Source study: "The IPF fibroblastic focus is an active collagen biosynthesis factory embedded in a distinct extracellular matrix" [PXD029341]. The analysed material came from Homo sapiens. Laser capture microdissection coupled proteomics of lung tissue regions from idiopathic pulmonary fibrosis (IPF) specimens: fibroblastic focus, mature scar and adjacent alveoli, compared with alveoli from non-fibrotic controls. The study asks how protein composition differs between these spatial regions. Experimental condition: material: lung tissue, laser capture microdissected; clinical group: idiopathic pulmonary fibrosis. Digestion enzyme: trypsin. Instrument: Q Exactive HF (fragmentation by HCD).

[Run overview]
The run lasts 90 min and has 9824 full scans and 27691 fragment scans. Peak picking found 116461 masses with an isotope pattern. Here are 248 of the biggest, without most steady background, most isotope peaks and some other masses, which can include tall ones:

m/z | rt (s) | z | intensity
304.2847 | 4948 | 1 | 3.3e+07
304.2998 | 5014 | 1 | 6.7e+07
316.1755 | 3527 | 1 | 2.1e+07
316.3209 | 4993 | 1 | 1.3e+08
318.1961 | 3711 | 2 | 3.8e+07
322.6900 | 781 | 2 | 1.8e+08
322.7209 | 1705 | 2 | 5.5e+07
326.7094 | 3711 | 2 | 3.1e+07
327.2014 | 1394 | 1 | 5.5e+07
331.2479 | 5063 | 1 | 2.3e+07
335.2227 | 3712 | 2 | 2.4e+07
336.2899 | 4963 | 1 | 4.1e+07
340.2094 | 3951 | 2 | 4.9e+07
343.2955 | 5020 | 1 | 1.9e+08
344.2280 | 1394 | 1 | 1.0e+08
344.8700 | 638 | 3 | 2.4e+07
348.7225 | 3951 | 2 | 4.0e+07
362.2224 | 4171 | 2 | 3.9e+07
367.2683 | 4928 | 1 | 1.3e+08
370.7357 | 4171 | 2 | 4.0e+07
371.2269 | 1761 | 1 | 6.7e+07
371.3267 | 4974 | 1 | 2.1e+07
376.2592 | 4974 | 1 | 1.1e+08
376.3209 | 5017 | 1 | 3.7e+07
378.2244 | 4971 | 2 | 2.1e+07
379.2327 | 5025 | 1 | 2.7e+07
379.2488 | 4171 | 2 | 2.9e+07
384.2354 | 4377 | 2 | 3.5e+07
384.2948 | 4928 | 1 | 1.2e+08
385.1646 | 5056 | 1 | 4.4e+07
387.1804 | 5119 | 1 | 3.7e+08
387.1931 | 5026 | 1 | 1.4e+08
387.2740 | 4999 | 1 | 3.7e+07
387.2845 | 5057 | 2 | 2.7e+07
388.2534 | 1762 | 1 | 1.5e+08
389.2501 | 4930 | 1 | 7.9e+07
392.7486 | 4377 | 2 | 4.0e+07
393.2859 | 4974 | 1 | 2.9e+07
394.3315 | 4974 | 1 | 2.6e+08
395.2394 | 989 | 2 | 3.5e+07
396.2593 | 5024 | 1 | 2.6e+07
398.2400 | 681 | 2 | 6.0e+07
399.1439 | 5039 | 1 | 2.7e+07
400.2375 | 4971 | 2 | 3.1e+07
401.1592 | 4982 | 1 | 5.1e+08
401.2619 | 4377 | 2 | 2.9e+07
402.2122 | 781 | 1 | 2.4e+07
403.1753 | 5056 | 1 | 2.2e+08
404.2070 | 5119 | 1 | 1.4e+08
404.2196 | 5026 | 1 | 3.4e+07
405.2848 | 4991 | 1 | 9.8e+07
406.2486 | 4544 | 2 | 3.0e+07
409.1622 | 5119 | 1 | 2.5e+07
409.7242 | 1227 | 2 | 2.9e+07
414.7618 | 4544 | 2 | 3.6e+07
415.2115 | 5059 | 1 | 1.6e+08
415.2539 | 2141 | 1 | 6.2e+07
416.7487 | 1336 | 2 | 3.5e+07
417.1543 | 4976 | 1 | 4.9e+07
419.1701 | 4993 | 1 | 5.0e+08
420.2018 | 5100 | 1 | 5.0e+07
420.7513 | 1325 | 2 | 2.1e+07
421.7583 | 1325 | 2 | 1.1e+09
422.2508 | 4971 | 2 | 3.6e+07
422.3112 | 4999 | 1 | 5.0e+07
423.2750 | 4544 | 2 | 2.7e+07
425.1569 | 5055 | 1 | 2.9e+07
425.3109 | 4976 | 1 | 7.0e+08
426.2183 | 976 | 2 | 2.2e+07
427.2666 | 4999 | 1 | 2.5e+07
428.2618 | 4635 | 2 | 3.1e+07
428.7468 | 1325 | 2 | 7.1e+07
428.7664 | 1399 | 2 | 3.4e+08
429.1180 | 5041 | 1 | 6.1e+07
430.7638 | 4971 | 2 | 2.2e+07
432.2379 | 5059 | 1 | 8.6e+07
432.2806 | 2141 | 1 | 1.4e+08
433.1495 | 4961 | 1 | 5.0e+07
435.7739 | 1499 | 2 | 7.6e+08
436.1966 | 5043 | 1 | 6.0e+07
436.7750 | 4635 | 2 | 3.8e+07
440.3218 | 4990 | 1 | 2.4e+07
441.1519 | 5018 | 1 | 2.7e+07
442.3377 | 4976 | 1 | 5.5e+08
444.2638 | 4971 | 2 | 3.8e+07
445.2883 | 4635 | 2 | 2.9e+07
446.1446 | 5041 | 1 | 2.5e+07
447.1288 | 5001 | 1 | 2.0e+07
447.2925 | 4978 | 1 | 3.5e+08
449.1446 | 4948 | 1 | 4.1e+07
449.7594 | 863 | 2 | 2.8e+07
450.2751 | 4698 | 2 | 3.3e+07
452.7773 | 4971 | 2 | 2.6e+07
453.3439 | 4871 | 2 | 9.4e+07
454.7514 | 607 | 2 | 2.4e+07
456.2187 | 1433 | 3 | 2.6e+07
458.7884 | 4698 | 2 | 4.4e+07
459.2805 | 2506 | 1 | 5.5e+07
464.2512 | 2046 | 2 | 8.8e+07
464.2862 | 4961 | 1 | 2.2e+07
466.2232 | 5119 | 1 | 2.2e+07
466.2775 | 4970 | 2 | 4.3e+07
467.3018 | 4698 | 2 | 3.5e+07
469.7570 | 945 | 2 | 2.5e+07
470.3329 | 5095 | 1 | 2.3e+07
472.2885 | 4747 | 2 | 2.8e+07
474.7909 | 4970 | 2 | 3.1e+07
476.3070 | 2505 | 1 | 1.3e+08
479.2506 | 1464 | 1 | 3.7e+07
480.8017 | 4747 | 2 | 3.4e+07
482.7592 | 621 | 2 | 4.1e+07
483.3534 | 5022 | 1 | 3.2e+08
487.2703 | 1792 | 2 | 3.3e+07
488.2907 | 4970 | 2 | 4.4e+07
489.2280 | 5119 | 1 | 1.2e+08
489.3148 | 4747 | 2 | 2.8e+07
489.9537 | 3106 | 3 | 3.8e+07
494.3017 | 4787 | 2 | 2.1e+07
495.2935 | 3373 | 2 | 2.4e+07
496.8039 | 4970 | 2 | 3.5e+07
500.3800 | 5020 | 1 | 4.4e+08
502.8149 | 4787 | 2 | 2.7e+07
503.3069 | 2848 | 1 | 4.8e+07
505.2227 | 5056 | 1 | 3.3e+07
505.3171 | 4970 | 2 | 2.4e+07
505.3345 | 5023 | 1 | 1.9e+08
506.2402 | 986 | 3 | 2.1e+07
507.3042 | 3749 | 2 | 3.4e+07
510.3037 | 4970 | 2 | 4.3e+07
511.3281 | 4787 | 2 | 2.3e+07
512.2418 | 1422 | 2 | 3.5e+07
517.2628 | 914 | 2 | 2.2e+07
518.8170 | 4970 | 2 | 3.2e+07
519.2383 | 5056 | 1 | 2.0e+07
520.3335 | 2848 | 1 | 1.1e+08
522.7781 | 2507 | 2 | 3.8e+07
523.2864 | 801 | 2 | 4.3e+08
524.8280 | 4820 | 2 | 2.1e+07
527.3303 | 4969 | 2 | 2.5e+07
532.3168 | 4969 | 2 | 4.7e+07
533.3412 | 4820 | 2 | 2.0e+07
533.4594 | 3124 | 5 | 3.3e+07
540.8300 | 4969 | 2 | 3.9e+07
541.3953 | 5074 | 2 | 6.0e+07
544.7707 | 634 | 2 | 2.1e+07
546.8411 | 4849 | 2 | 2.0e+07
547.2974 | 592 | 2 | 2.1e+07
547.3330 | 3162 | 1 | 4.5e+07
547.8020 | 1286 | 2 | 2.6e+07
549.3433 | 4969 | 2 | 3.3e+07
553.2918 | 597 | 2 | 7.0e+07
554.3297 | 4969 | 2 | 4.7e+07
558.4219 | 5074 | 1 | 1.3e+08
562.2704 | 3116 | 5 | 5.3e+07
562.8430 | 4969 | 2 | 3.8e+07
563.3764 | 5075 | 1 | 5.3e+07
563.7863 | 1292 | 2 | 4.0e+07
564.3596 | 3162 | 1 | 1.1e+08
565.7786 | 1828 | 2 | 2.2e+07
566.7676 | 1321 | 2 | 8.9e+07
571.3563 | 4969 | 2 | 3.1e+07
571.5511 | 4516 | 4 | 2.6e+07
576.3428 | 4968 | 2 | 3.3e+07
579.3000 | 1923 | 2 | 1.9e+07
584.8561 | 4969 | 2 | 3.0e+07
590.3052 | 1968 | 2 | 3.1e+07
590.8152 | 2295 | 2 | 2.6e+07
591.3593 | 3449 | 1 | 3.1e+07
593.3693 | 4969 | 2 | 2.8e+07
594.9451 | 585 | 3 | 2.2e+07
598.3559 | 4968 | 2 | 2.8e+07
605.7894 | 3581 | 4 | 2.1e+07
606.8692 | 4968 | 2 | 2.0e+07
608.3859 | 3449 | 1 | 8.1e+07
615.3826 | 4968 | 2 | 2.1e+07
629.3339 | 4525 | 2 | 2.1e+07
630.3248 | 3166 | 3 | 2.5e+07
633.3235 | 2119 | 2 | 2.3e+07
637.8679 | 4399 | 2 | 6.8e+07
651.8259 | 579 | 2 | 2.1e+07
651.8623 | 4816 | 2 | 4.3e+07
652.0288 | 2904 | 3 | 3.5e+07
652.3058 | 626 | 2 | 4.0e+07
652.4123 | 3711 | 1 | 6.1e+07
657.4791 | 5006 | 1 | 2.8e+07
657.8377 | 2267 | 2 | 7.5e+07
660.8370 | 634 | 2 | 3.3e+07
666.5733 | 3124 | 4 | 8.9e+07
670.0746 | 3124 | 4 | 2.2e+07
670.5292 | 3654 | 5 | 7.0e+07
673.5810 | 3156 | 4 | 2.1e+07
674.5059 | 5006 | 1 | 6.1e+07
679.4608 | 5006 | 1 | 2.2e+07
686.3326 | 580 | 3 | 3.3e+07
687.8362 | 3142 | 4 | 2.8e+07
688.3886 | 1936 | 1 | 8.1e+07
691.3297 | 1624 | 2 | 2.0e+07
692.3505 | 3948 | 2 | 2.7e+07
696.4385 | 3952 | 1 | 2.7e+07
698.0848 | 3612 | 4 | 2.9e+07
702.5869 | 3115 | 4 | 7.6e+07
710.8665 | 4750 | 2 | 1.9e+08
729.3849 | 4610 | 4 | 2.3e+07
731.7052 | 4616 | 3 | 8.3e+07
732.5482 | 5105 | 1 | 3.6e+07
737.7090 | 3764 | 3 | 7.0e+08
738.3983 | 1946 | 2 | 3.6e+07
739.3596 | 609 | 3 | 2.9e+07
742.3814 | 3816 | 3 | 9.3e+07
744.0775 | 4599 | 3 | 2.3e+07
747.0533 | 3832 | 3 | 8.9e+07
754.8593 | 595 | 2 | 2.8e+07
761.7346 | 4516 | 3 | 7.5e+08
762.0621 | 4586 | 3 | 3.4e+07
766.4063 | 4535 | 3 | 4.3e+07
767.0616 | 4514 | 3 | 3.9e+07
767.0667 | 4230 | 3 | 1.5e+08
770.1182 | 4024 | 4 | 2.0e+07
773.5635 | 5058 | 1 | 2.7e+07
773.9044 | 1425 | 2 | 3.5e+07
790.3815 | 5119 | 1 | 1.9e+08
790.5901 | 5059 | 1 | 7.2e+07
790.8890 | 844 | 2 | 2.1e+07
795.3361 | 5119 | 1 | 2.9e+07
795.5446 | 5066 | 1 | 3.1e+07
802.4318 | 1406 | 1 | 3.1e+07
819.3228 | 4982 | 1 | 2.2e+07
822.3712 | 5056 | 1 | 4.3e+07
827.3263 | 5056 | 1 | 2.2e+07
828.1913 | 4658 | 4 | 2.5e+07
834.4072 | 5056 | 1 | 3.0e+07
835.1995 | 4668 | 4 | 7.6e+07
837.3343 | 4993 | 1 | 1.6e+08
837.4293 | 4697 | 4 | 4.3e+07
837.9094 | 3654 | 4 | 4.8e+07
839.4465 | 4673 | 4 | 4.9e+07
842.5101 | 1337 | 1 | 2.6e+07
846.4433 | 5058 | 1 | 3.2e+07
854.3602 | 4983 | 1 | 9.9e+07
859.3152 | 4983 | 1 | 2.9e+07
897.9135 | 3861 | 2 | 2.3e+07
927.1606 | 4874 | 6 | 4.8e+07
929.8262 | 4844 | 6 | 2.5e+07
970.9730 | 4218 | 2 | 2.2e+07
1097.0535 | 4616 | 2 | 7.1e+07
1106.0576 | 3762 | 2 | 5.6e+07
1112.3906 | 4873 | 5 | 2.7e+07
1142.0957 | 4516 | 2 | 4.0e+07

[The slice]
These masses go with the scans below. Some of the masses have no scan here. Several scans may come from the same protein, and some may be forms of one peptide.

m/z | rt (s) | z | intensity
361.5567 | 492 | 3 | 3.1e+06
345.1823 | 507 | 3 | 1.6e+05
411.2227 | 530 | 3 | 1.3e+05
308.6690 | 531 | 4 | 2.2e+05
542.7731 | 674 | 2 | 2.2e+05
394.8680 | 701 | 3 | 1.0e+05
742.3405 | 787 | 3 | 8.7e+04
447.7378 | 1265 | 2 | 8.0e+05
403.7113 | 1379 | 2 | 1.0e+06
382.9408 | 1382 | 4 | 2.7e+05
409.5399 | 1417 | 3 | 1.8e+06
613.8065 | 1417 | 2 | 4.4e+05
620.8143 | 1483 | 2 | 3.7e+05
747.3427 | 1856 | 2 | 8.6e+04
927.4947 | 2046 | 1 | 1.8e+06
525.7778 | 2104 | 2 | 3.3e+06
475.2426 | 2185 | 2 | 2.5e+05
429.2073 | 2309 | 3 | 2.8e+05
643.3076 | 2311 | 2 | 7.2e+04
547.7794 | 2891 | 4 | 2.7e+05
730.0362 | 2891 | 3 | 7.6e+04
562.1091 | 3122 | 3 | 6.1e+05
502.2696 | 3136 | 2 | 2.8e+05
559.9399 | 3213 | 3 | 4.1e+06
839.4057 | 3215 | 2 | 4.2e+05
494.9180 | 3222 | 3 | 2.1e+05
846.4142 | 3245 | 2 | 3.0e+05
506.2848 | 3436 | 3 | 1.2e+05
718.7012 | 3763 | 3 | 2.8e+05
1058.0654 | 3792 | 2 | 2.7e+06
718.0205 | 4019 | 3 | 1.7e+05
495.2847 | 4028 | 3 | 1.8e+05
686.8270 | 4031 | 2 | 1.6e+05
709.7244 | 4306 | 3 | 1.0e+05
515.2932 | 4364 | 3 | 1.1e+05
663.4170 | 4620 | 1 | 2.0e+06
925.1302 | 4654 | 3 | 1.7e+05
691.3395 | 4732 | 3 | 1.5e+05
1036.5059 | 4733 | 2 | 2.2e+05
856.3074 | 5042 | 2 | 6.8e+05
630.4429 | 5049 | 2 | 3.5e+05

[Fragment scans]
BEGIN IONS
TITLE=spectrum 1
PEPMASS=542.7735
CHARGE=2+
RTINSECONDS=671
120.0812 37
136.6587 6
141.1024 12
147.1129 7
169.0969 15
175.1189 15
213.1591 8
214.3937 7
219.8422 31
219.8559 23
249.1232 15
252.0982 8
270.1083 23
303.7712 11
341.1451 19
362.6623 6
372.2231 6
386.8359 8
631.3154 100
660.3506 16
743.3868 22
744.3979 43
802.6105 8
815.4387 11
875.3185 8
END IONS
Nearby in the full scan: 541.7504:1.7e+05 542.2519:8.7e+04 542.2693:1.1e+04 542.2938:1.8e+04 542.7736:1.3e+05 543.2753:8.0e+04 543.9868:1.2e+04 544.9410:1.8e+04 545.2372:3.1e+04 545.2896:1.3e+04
Assignments: 141.10 internal PA-28 | 169.10 internal PA | 175.12 y1 | 252.10 b3-18 | 270.11 b3 | 341.15 b4 | 631.32 y6 | 744.40 y7 | 815.44 y8
Potential peptides:
1) DGPALSGPQSR | strong, 90%

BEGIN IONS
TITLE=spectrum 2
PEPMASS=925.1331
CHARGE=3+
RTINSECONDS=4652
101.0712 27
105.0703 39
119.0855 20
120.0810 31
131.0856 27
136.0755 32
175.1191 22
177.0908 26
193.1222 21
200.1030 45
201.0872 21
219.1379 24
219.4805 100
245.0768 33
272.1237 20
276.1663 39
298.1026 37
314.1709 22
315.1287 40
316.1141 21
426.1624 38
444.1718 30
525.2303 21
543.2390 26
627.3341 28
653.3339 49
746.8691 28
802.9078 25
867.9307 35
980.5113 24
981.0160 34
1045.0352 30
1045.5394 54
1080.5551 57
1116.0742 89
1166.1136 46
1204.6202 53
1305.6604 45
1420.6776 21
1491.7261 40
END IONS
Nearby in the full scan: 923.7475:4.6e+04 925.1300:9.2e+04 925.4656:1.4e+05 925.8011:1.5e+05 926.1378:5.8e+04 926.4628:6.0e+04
Assignments: none
Potential peptides: unassigned

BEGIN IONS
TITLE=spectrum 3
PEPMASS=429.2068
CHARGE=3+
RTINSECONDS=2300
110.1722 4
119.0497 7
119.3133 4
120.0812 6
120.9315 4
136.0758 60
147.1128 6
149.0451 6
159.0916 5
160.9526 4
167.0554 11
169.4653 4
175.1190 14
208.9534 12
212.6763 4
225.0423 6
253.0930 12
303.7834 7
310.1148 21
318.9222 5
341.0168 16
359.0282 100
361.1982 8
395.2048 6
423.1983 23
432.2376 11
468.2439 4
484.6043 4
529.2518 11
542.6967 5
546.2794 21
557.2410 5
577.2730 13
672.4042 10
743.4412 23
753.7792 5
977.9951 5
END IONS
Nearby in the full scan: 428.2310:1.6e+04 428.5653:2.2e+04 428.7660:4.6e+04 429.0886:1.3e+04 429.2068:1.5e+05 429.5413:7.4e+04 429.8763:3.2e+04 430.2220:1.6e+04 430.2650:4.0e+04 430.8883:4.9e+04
Assignments: 136.08 Y immonium | 159.09 W immonium | 175.12 y1 | 253.09 b2 | 310.11 b3 | 361.20 y2 | 395.20 a4 | 423.20 b4 | 432.24 y3 | 529.25 y4-17 | 546.28 y4 | 577.27 b6
Potential peptides:
1) DHGLPGYNAWR | very strong, 99%

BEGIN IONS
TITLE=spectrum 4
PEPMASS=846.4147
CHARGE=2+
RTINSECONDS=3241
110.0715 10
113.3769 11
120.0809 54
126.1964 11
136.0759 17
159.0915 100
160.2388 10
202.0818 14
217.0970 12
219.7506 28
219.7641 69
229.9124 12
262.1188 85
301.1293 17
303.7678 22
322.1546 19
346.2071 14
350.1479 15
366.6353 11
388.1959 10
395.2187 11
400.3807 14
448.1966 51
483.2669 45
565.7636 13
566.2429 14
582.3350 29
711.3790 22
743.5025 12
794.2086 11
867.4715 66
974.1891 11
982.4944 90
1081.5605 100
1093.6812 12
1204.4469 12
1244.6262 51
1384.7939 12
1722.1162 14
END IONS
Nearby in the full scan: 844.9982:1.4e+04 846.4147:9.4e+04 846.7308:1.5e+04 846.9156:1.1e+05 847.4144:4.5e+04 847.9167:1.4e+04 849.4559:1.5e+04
Assignments: none
Potential peptides: not identified

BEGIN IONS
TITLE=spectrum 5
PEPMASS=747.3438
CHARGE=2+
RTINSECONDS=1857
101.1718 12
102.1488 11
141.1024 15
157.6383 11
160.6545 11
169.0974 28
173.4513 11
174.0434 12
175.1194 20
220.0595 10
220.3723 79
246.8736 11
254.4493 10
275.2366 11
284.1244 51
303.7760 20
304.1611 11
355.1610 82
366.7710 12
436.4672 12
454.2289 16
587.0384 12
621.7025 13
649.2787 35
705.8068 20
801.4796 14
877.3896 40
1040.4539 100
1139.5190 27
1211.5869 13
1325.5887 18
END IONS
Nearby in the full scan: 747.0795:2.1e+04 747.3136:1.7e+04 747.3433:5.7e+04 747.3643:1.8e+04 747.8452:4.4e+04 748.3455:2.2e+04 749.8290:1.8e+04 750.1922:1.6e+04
Assignments: 141.10 a2 | 169.10 b2 | 175.12 y1 | 284.12 b3 | 304.16 y2 | 355.16 b4 | 454.23 b5 | 649.28 y5 | 877.39 y7 | 1040.45 y8 | 1139.52 y9 | 1325.59 y11
Potential peptides:
1) PADAVYLDSEEER | very strong, 99%

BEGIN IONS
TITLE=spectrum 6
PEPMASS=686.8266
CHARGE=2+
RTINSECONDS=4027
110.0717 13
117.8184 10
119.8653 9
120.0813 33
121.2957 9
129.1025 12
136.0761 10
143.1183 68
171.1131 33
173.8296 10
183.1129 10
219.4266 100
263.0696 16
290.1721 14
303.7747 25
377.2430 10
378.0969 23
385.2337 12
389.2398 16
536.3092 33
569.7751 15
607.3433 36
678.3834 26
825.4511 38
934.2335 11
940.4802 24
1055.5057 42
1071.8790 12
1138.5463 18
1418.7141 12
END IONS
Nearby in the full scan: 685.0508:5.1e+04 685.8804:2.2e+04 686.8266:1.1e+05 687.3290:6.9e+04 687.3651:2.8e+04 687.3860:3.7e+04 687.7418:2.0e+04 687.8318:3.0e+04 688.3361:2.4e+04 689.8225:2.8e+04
Assignments: 120.08 F immonium | 129.10 y1-18 | 143.12 a2 | 171.11 b2 | 263.07 internal M[+15.9949]D | 290.17 y2 | 378.10 internal M[+15.9949]DD | 389.24 y3 | 536.31 y4 | 607.34 y5 | 678.38 y6 | 825.45 y7 | 940.48 y8 | 1055.51 y9 | 1138.55 y10-64
Potential peptides:
1) AVM[+15.9949]DDFAAFVE[+14.0157]K | weak, 55%
2) AVM[+15.9949]DDFAAFVEK[+14.0157] | very weak, 35%

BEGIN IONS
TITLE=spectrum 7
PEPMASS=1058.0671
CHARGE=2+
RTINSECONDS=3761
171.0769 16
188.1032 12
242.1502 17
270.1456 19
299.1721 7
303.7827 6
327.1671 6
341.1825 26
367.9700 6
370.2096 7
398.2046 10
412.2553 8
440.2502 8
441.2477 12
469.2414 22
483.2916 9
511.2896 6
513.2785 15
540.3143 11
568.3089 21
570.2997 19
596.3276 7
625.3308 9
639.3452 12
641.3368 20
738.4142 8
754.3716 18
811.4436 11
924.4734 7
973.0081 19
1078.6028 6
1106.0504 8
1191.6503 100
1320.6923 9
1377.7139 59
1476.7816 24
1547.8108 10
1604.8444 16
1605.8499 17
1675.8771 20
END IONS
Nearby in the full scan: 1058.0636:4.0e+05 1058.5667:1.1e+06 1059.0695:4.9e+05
Assignments: none
Potential peptides: no reliable match

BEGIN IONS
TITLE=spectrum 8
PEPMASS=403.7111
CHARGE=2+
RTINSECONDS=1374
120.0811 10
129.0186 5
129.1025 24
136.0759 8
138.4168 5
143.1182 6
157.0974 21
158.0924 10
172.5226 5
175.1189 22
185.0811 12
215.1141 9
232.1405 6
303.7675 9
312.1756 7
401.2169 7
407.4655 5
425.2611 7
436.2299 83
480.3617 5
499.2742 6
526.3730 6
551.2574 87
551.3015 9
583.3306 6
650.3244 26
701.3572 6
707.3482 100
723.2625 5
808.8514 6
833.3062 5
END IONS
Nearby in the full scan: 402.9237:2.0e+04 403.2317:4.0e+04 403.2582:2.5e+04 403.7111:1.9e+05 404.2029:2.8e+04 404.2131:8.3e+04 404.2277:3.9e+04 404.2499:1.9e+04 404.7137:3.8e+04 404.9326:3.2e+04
Assignments: 120.08 F immonium | 129.10 a2 | 157.10 b2 | 158.09 y1-17 | 175.12 y1 | 215.11 y2-17 | 232.14 y2 | 436.23 y4 | 551.26 y5 | 650.32 y6 | 707.35 y7
Potential peptides:
1) VGVN[+0.9840]GFGR | very strong, 99%

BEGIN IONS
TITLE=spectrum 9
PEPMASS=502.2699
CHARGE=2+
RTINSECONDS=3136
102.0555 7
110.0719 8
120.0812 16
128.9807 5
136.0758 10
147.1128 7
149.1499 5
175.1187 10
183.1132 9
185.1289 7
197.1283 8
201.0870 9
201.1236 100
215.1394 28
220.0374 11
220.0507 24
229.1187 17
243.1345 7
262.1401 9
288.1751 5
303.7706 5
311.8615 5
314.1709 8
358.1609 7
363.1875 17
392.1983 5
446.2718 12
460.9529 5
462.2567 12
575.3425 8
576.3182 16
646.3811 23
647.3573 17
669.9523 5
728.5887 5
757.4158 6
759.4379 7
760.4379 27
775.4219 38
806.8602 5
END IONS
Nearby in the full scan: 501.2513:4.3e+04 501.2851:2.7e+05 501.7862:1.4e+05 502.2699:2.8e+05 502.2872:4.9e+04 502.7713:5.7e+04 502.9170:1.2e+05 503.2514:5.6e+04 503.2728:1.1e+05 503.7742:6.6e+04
Assignments: 102.06 E immonium | 147.11 y1 | 185.13 internal AL | 201.09 internal EA | 201.12 a2 | 215.14 internal LE-28 | 229.12 b2 | 243.13 internal LE | 262.14 y2 | 288.18 y5^2 | 314.17 internal LEA | 358.16 b3 | 363.19 y3 | 462.26 y4 | 575.34 y5 | 646.38 y6 | 757.42 y7-18 | 775.42 y7
Potential peptides:
1) DLEALVTDK | very strong, 99%

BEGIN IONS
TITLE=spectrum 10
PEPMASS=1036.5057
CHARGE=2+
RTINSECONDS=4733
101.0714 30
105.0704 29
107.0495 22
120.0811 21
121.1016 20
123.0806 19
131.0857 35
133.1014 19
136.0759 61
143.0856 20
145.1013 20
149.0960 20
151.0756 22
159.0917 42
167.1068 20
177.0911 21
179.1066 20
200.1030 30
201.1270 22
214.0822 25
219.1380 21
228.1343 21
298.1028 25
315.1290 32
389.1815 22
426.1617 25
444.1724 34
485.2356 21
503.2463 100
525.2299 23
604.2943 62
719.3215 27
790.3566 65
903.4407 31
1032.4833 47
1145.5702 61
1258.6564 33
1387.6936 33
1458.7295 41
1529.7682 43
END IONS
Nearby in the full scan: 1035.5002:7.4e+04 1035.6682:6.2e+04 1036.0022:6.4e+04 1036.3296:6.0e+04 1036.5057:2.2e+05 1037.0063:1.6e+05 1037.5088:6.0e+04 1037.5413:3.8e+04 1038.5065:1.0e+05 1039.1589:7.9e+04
Assignments: 101.07 Q immonium | 200.10 internal AQ | 228.13 internal QV | 298.10 b3-18 | 315.13 internal DAQ | 426.16 b4-18 | 444.17 b4 | 485.24 y5-18 | 503.25 y5 | 525.23 b5-18 | 604.29 y6 | 719.32 y7 | 790.36 y8 | 903.44 y9 | 1032.48 y10 | 1145.57 y11 | 1258.66 y12 | 1387.69 y13 | 1458.73 y14 | 1529.77 y15
Potential peptides:
1) EDAQVAAEILEIADTPSGDK | very strong, 99%

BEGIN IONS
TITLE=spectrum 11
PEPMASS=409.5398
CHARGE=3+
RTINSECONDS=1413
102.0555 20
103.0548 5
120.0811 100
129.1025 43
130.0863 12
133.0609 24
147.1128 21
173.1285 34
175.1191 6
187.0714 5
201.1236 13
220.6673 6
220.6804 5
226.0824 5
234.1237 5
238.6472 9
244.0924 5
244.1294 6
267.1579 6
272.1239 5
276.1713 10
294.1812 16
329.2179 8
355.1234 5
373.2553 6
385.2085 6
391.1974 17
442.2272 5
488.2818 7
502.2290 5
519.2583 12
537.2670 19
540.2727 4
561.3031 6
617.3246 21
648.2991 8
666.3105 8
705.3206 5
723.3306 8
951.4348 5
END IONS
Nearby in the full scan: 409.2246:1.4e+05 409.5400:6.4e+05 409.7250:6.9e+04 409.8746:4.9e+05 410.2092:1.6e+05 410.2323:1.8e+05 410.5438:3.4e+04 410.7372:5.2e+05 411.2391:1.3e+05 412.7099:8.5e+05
Assignments: 102.06 E immonium | 120.08 F immonium | 129.10 y1-18 | 130.09 y1-17 | 147.11 y1 | 187.07 internal GE | 226.08 internal EN-18 | 244.09 internal EN | 244.13 b4-17^2 | 276.17 b2 | 294.18 y2 | 391.20 b3 | 519.26 y4-18 | 537.27 y4 | 540.27 y9^2 | 561.30 b5 | 648.30 y5-18 | 666.31 y5 | 705.32 y6-18 | 723.33 y6 | 951.43 y8
Potential peptides:
1) FKDLGEENFK | very strong, 99%

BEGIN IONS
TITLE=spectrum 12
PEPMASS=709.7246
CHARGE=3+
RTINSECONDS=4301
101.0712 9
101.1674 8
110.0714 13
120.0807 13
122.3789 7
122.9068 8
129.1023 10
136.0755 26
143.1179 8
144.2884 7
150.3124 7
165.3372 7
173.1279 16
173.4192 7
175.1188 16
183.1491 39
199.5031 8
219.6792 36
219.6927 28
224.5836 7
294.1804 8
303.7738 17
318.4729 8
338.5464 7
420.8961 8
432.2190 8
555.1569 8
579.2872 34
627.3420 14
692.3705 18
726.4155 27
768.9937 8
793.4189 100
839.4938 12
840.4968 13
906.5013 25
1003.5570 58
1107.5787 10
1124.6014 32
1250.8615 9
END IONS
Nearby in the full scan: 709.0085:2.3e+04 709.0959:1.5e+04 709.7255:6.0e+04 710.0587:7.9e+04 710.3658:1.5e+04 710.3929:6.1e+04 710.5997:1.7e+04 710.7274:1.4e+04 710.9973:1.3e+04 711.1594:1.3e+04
Assignments: 101.07 Q immonium | 120.08 F immonium | 175.12 y1 | 432.22 y3 | 579.29 y4 | 627.34 b6 | 692.37 y5 | 726.42 b7 | 793.42 y6 | 839.49 b8 | 840.50 b8 13C | 906.50 y7 | 1003.56 y8 | 1107.58 b11-17 | 1124.60 b11
Potential peptides:
1) AENGK[+14.0157]LVINGNPITIFQER | moderate, 75%
2) AE[+14.0157]NGKLVINGNPITIFQER | very weak, 15%

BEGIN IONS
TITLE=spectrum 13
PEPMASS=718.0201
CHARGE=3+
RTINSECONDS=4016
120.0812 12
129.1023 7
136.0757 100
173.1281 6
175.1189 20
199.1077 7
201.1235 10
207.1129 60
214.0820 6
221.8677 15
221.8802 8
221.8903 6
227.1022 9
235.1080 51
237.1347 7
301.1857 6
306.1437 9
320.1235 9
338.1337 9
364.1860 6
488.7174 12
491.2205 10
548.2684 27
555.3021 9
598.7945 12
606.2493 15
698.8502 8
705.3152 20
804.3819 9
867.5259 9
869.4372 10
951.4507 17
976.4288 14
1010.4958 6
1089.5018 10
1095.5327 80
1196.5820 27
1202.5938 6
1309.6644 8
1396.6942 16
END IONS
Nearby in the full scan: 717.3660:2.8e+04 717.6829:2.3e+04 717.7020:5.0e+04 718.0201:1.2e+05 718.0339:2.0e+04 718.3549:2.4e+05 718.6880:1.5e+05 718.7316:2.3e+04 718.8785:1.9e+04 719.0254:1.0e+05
Assignments: 136.08 Y immonium | 173.13 internal LS-28 | 175.12 y1 | 199.11 internal TP | 201.12 internal LS | 207.11 a2 | 227.10 internal PE | 235.11 b2 | 306.14 b3 | 320.12 internal SSY-18 | 338.13 internal SSY | 364.19 internal SYL | 548.27 y8^2 | 555.30 y4 | 598.79 y9^2 | 698.85 y11^2 | 869.44 y6 | 1095.53 y8 | 1196.58 y9 | 1309.66 y10 | 1396.69 y11
Potential peptides:
1) YAASSYLSLTPEQWK[+27.9949]SHR | moderate, 80%
2) YAASSYLSLTPEQWKS[+27.9949]HR | very weak, 5%

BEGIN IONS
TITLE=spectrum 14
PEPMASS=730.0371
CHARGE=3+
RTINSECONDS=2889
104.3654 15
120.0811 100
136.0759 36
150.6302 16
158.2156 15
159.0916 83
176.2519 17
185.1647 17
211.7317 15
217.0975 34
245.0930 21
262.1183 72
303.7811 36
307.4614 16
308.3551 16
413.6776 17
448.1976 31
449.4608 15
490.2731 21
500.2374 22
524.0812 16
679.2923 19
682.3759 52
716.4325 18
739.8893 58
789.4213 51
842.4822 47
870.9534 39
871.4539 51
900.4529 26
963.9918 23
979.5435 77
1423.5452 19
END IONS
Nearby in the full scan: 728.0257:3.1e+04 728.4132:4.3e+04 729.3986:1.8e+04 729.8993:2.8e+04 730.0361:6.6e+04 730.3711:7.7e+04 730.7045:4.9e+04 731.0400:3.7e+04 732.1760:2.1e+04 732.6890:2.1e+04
Assignments: 120.08 F immonium | 136.08 Y immonium | 159.09 W immonium | 245.09 b2-17 | 262.12 b2 | 448.20 b3 | 490.27 y8^2 | 682.38 y12^2 | 739.89 y13^2 | 789.42 y14^2 | 842.48 y7 | 870.95 y15^2 | 871.45 y15^2 13C | 963.99 y16^2 | 979.54 y8
Potential peptides:
1) FNWYVDGVEVHNAKTK[+27.9949]PR | very weak, 20%
2) FNWYVDGVEVHNAK[+27.9949]TKPR | very weak, 20%

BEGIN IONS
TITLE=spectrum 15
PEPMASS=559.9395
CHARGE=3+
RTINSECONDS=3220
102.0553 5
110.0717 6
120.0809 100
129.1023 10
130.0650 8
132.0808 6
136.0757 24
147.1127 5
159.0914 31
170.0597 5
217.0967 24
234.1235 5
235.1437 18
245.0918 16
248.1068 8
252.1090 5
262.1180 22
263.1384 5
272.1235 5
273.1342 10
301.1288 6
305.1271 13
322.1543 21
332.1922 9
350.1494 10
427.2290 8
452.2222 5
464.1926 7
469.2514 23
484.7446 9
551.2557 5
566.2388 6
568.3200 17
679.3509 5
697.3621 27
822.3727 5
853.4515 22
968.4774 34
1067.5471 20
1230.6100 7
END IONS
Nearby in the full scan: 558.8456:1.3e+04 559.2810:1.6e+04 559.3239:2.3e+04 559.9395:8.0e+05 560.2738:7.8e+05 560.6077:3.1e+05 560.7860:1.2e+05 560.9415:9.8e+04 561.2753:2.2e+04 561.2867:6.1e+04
Assignments: 102.06 E immonium | 110.07 H immonium | 120.08 F immonium | 129.10 y1-18 | 136.08 Y immonium | 147.11 y1 | 159.09 W immonium | 234.12 a2 | 235.14 internal YV-28 | 245.09 b2-17 | 252.11 internal HN | 262.12 b2 | 263.14 internal YV | 272.12 internal VDG | 273.13 internal NW-28 | 301.13 internal NW | 322.15 internal WY-28 | 332.19 y3 | 350.15 internal WY | 427.23 y8^2 | 452.22 y4-17 | 464.19 internal NWY | 469.25 y4 | 484.74 y9^2 | 568.32 y5 | 679.35 y6-18 | 697.36 y6 | 853.45 y8 | 968.48 y9 | 1067.55 y10 | 1230.61 y11
Potential peptides:
1) FNWYVDGVEVHNAK | very strong, 99%

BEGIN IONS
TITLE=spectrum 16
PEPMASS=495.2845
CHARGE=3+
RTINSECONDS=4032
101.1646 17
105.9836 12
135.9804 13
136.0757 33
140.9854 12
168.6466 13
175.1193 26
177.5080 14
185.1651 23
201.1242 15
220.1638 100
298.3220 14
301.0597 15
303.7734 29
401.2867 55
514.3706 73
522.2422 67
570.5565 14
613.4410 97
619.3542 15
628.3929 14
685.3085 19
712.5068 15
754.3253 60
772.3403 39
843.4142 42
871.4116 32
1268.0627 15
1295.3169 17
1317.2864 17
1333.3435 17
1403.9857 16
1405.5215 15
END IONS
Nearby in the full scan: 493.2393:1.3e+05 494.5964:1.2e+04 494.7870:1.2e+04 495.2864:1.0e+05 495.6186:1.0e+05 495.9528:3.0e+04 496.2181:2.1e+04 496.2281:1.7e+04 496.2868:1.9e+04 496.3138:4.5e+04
Assignments: 136.08 Y immonium | 175.12 y1 | 401.29 y3 | 514.37 y4 | 522.24 b4 | 613.44 y5 | 685.31 b5 | 712.51 y6 | 754.33 b6-18 | 772.34 b6 | 843.41 a7 | 871.41 b7
Potential peptides:
1) RHP[+15.9949]DYSVVLLLR | moderate, 70%

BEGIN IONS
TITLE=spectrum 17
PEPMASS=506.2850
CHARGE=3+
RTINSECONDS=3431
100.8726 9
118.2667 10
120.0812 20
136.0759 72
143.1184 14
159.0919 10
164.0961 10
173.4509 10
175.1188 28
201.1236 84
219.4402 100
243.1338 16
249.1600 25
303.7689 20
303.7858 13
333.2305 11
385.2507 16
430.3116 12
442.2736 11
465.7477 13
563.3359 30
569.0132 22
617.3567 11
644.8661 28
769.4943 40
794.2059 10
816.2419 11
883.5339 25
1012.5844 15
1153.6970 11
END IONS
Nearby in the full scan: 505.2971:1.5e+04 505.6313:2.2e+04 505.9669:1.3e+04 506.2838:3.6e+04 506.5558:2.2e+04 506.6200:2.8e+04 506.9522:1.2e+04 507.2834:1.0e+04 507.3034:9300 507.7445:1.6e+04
Assignments: 136.08 Y immonium | 175.12 y1 | 201.12 a2 | 243.13 internal LE | 385.25 y6^2 | 430.31 y3 | 442.27 y7^2 | 563.34 y9^2 | 644.87 y10^2 | 769.49 y6 | 883.53 y7 | 1012.58 y8
Potential peptides:
1) DLYLENPEIK[+14.0157]IR | strong, 85%

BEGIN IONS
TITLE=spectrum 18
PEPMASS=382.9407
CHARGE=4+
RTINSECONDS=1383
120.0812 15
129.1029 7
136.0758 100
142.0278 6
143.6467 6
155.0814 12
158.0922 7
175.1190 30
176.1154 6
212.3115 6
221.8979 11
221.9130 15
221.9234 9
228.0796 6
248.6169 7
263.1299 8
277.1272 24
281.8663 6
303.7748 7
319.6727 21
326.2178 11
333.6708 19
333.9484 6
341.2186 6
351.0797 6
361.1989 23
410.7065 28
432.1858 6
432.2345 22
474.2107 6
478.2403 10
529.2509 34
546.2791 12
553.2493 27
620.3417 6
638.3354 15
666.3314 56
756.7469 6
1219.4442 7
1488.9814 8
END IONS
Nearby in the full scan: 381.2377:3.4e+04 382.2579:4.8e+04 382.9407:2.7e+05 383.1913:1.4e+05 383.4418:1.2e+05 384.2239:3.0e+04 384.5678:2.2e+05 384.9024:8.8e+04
Relative to scan 3, this peptide measures about 243.14 Da heavier. The peaks in common include that scan's y1, y2, y3 and y4. Moved by the same mass: that scan's b3 to 553.25 (b5 here), b4 to 666.33 (b6 here).
Assignments: 136.08 Y immonium | 155.08 internal PG | 158.09 y1-17 | 175.12 y1 | 248.62 b4^2 | 277.13 b5^2 | 333.67 b6^2 | 361.20 y2 | 410.71 b8^2 | 432.19 internal PGYN | 432.23 y3 | 529.25 y4-17 | 546.28 y4 | 553.25 b5 | 638.34 a6 | 666.33 b6
Potential peptides:
1) SRDHGLPGYNAWR | very strong, 99%

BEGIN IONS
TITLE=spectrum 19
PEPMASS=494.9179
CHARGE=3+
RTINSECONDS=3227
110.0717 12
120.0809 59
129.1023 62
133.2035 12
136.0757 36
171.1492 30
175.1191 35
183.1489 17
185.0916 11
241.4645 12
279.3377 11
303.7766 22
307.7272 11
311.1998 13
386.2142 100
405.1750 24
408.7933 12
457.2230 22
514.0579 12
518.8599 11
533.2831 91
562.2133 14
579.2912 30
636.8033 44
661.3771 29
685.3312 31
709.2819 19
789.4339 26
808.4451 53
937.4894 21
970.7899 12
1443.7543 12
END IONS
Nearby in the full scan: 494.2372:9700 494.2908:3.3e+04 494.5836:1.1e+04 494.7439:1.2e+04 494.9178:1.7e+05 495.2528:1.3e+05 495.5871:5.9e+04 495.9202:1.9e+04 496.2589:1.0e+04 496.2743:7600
Assignments: 120.08 F immonium | 136.08 Y immonium | 175.12 y1 | 183.15 a2 | 386.21 y3 | 457.22 y11^3 | 533.28 y4 | 562.21 internal PDGYE | 579.29 y9^2 | 636.80 y10^2 | 661.38 y5 | 685.33 y11^2 | 709.28 internal PDGYEF | 808.45 y6 | 937.49 y7
Potential peptides:
1) LPDGYEFKFPNR | very strong, 99%

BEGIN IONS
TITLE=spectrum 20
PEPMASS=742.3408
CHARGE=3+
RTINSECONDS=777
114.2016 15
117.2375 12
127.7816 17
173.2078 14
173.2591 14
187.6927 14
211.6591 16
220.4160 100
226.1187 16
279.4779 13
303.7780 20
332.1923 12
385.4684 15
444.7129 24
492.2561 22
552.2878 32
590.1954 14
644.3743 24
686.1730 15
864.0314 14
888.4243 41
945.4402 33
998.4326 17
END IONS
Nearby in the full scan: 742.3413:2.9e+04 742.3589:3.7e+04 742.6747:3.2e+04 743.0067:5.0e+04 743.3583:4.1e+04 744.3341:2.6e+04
Assignments: 444.71 y8^2 | 492.26 y4 | 552.29 b6 | 888.42 y8 | 945.44 y9 | 998.43 b10
Potential peptides:
1) RGPP[+15.9949]GAP[+15.9949]GEM[+15.9949]GPQGPP[+15.9949]GEP[+15.9949]GFR | very weak, 35%

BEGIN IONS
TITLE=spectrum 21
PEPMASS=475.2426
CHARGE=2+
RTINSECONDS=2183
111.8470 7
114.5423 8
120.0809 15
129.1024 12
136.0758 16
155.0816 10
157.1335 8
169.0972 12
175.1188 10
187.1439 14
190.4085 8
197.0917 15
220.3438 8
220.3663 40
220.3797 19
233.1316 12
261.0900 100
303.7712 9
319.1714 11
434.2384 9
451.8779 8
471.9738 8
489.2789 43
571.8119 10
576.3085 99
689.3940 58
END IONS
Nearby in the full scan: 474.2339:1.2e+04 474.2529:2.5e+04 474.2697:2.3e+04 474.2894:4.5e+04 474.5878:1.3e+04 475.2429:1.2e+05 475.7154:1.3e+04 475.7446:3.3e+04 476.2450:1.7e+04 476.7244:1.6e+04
Assignments: 175.12 y1 | 197.09 b2-64 | 261.09 b2 | 319.17 y3 | 489.28 y5 | 576.31 y6 | 689.39 y7
Potential peptides:
1) [+42.0106]-AM[+15.9949]ISGLSGR | very strong, 99%

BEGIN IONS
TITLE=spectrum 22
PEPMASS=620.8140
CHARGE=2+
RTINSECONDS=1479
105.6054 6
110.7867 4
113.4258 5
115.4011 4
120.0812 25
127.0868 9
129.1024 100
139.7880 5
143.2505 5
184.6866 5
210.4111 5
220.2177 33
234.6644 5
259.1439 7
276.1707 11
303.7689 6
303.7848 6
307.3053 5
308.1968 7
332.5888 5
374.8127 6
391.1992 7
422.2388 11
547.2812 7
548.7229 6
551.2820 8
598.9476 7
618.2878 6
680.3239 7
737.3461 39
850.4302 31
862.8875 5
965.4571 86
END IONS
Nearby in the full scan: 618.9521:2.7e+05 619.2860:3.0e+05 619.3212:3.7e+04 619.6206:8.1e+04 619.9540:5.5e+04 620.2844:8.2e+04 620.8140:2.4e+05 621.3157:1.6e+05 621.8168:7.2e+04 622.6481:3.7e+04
Assignments: none
Potential peptides: unknown

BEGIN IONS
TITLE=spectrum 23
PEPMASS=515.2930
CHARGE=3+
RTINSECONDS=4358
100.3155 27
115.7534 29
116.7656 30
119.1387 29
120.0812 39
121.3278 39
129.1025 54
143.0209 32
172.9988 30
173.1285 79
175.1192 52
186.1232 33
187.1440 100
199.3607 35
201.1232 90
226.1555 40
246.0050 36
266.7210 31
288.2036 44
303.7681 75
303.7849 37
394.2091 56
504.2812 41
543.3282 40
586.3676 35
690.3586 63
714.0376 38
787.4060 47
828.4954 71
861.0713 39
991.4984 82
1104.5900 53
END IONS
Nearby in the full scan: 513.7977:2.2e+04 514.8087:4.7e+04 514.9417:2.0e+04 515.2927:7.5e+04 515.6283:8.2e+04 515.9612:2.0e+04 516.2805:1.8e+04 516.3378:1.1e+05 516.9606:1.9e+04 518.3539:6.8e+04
Assignments: 120.08 F immonium | 175.12 y1 | 187.14 a2 | 288.20 y2 | 394.21 y6^2 | 504.28 y4 | 543.33 internal PKIGF | 690.36 y5 | 787.41 y6 | 991.50 y8 | 1104.59 y9
Potential peptides:
1) LTPKIGFPWSEIR | very strong, 99%

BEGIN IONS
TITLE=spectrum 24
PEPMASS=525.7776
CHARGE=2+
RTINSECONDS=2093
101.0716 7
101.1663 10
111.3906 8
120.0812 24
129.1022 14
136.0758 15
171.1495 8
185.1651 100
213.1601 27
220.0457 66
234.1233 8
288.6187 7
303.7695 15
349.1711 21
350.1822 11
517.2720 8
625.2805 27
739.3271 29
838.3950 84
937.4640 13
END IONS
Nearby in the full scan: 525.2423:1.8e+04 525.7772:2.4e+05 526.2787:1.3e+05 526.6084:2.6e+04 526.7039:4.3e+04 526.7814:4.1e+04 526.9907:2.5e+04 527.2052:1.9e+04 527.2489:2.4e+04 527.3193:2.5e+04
Assignments: 120.08 F immonium | 129.10 y1-18 | 185.17 a2 | 213.16 b2 | 349.17 y3 | 625.28 y5 | 739.33 y6 | 838.40 y7 | 937.46 y8
Potential peptides:
1) LVVNFESDK | very strong, 99%

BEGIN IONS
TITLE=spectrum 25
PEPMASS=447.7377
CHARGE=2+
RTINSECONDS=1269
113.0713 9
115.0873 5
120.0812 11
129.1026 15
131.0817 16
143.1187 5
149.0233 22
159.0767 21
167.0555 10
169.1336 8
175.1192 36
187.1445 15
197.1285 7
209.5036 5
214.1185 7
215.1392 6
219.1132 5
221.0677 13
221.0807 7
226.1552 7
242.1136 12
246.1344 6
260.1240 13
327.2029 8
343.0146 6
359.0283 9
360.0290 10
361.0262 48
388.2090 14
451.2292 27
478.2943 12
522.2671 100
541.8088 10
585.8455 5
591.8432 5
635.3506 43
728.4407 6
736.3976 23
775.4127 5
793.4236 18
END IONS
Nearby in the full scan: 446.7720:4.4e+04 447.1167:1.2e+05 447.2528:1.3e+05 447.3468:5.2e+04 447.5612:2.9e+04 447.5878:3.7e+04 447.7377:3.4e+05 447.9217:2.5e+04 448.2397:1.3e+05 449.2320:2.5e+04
Assignments: 120.08 F immonium | 131.08 a2 | 159.08 b2 | 175.12 y1 | 187.14 internal TL-28 | 197.13 internal TL-18 | 215.14 internal TL | 219.11 internal AF | 242.11 b3-18 | 260.12 b3 | 388.21 y7-18^2 | 451.23 y3 | 522.27 y4 | 635.35 y5 | 736.40 y6 | 775.41 y7-18 | 793.42 y7
Potential peptides:
1) TGTLAFER | very strong, 99%

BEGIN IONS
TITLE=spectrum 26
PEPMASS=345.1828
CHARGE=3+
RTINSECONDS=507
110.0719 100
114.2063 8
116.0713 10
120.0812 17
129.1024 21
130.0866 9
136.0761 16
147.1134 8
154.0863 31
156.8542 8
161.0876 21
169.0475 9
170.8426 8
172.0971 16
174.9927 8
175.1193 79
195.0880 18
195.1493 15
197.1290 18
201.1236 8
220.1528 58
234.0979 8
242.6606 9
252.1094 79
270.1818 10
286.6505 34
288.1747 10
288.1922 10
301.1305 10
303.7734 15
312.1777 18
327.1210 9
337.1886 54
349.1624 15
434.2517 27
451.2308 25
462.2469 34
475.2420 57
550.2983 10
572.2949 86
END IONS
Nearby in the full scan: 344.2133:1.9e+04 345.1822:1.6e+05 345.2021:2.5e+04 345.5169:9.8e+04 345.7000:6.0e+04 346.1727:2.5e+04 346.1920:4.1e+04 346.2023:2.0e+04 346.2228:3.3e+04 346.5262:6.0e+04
Assignments: 110.07 H immonium | 136.08 Y immonium | 175.12 y1 | 195.09 b2 | 234.10 b3-18 | 252.11 b3 | 286.65 y4^2 | 301.13 internal YH | 312.18 y2 | 349.16 b4 | 434.25 a5 | 462.25 b5 | 475.24 y3 | 572.29 y4
Potential peptides:
1) HGGPLPYHR | very strong, 99%

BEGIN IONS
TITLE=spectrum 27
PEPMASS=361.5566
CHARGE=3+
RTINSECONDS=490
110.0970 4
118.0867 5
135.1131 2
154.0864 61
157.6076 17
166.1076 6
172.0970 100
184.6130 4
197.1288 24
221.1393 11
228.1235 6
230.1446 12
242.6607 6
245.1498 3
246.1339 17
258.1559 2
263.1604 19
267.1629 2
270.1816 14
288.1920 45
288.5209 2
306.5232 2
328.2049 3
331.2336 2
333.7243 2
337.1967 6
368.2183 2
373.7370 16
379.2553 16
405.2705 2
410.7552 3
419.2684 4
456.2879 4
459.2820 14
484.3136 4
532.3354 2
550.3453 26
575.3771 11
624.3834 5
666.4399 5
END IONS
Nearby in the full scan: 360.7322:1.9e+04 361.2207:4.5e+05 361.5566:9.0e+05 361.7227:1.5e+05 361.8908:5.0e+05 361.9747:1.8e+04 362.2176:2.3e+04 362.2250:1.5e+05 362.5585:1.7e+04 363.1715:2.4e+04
Assignments: 230.14 y4^2 | 459.28 y4 | 624.38 b6
Potential peptides:
1) LSLRGPRAGR | weak, 60%

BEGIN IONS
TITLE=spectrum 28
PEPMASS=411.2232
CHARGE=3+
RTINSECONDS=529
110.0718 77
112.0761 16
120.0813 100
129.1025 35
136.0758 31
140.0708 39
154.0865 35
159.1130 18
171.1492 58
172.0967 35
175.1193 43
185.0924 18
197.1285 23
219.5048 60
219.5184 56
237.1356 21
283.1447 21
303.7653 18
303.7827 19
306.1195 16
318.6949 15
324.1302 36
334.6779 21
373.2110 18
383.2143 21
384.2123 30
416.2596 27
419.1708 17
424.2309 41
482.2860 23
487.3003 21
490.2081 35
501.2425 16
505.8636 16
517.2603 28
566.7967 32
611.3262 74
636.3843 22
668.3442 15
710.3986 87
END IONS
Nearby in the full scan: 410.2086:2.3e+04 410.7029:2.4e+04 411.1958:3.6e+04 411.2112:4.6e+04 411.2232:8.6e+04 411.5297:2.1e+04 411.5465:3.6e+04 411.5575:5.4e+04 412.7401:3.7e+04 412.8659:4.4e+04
Assignments: 110.07 H immonium | 171.15 a2 | 175.12 y1 | 306.12 internal GEH-18 | 324.13 internal GEH | 383.21 y3 | 424.23 y7^2 | 482.29 y4 | 517.26 y9^2 | 566.80 y10^2 | 611.33 y5 | 710.40 y6
Potential peptides:
1) VVGEHVEVHAR | very strong, 99%

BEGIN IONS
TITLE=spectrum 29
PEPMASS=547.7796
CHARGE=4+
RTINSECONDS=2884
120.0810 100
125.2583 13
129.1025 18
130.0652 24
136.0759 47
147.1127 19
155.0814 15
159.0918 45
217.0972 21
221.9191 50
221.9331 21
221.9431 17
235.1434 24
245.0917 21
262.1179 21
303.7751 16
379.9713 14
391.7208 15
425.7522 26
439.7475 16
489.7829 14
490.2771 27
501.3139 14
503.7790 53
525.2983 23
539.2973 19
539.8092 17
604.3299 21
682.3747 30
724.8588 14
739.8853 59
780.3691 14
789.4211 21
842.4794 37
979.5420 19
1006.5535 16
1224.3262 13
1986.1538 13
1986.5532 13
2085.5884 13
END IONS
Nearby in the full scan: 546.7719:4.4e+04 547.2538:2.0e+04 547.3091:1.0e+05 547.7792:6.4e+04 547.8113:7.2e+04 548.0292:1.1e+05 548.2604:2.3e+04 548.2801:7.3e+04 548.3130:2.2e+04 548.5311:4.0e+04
Against scan 15, this peptide measures about 510.29 Da heavier. Shared peaks include scan 15's b2. Moved by the same mass, divided by the ion's charge: scan 15's y3 to 842.48 (y7 here), y4 to 979.54 (y8 here), y8^2 to 682.37 (y12^2 here), y9^2 to 739.89 (y13^2 here).
Assignments: 120.08 F immonium | 136.08 Y immonium | 159.09 W immonium | 245.09 b2-17 | 262.12 b2 | 490.28 y8^2 | 501.31 y4 | 539.81 y9^2 | 604.33 y10^2 | 682.37 y12^2 | 739.89 y13^2 | 789.42 y14^2 | 842.48 y7 | 979.54 y8
Potential peptides:
1) FNWYVDGVEVHNAK[+27.9949]TKPR | moderate, 80%

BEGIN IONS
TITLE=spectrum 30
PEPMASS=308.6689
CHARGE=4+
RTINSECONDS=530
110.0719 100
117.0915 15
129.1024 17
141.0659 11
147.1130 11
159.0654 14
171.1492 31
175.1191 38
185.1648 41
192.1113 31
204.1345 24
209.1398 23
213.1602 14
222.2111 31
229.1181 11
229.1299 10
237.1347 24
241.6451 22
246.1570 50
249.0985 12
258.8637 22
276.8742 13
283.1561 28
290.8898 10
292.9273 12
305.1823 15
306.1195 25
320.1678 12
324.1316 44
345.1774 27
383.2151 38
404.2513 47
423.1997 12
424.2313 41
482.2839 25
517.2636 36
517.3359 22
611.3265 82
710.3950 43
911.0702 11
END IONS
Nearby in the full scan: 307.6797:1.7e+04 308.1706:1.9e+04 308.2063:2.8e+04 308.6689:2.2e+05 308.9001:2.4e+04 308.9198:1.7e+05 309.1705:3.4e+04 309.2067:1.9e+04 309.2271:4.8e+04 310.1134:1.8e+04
The same neutral mass as scan 28, in a different charge state and at about the same time. The peaks in common include scan 28's y1, y3, y4, y5, y6, y7^2 and y9^2.
Assignments: 110.07 H immonium | 171.15 a2 | 175.12 y1 | 192.11 y3^2 | 209.14 internal HV-28 | 229.12 internal VE | 229.13 y2-17 | 237.13 internal HV | 241.65 y4^2 | 246.16 y2 | 283.16 y7^3 | 306.12 internal GEH-18 | 324.13 internal GEH | 345.18 y9^3 | 383.22 y3 | 423.20 internal VGEH | 424.23 y7^2 | 482.28 y4 | 517.26 y9^2 | 611.33 y5 | 710.40 y6
Potential peptides:
1) VVGEHVEVHAR | very strong, 99%

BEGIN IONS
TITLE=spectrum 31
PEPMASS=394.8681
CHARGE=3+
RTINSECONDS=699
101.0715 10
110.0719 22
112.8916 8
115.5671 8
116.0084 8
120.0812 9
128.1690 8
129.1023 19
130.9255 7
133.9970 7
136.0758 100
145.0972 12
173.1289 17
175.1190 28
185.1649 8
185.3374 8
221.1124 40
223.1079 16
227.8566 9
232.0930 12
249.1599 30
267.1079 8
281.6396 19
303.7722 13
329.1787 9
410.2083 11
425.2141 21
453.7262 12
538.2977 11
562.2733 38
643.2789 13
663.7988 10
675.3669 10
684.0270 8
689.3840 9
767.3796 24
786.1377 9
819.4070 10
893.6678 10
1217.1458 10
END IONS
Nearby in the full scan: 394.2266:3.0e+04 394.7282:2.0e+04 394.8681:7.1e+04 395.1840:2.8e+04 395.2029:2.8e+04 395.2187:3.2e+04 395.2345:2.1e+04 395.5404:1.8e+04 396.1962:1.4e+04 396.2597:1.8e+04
Assignments: 110.07 H immonium | 136.08 Y immonium | 175.12 y1 | 232.09 internal SGS | 249.16 a2 | 281.64 y4^2 | 329.18 y5-18^2 | 410.21 y7^2 | 425.21 y3 | 453.73 y8^2 | 562.27 y4 | 819.41 y7
Potential peptides:
1) YISGSIHYSR | very strong, 99%

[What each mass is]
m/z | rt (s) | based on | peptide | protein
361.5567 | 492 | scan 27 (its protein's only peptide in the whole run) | LSLRGPRAGR (uncertain) | SYDE1, if the peptide is right (rests on one peptide)
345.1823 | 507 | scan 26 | HGGPLPYHR | AOC3 (or a close relative)
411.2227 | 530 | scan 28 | VVGEHVEVHAR | HSPB6
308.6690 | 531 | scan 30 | VVGEHVEVHAR | HSPB6
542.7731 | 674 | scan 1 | DGPALSGPQSR | TYMP
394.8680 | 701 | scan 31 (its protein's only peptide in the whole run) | YISGSIHYSR | GLB1 (rests on one peptide)
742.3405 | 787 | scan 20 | RGPP[+15.9949]GAP[+15.9949]GEM[+15.9949]GPQGPP[+15.9949]GEP[+15.9949]GFR (only a guess) | COL4A2, if the peptide is right
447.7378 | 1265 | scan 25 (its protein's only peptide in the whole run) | TGTLAFER | ALOX5AP (rests on one peptide)
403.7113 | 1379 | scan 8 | VGVN[+0.9840]GFGR | GAPDH
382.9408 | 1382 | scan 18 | SRDHGLPGYNAWR | MPO (or a close relative)
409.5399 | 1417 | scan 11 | FKDLGEENFK | ALB
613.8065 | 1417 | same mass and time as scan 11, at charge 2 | FKDLGEENFK | ALB
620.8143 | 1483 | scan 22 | no label | -
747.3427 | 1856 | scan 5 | PADAVYLDSEEER | TGM2
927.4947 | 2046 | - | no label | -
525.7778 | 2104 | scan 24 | LVVNFESDK | TGM2
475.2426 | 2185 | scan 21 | [+42.0106]-AM[+15.9949]ISGLSGR | MYLK
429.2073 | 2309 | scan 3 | DHGLPGYNAWR | MPO (or a close relative)
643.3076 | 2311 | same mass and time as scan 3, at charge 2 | DHGLPGYNAWR | MPO (or a close relative)
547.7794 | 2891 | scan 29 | FNWYVDGVEVHNAK[+27.9949]TKPR (uncertain) | Immunoglobulin gamma-1 heavy chain (P0DOX5) (or a close relative), if the peptide is right
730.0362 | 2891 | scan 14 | FNWYVDGVEVHNAKTK[+27.9949]PR (only a guess) | Immunoglobulin gamma-1 heavy chain (P0DOX5) (or a close relative), if the peptide is right
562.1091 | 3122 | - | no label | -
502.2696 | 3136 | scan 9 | DLEALVTDK | PGM5
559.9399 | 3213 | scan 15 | FNWYVDGVEVHNAK | Immunoglobulin gamma-1 heavy chain (P0DOX5) (or a close relative)
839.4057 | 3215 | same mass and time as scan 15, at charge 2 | FNWYVDGVEVHNAK | Immunoglobulin gamma-1 heavy chain (P0DOX5) (or a close relative)
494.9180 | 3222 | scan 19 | LPDGYEFKFPNR | LGALS1
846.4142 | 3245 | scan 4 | no label | -
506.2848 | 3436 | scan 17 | DLYLENPEIK[+14.0157]IR | TGM2
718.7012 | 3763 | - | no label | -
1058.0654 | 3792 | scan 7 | no label | -
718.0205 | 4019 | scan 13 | YAASSYLSLTPEQWK[+27.9949]SHR (site uncertain) | IGLC2 (or a close relative)
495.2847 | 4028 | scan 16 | RHP[+15.9949]DYSVVLLLR (uncertain) | ALB, if the peptide is right
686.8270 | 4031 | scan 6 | AVM[+15.9949]DDFAAFVE[+14.0157]K (site uncertain) | ALB
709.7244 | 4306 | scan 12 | AENGK[+14.0157]LVINGNPITIFQER (site uncertain) | GAPDH
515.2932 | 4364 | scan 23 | LTPKIGFPWSEIR | MSN (or a close relative)
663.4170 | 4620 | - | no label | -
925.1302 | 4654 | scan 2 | no label | -
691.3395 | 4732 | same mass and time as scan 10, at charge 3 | EDAQVAAEILEIADTPSGDK | ANXA6
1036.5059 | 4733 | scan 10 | EDAQVAAEILEIADTPSGDK | ANXA6
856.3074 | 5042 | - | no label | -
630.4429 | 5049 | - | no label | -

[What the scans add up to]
- Scans 3 and 18: 2 peptides of Myeloperoxidase (MPO, P05164). These scans cover residues 591-603 of its 745 residues. Each could also come from a close relative.
- Scans 5, 17 and 24: 3 peptides of Protein-glutamine gamma-glutamyltransferase 2 (TGM2, P21980). These scans cover residues 144-156, 581-592 and 664-672 of its 687 residues.
- Scans 6 and 11: 2 peptides of Albumin (ALB, P02768). These scans cover residues 35-44 and 570-581 of its 609 residues. Scan 16 may belong here too.
- Scans 8 and 12: 2 peptides of Glyceraldehyde-3-phosphate dehydrogenase (GAPDH, P04406). These scans cover residues 6-13 and 62-80 of its 335 residues.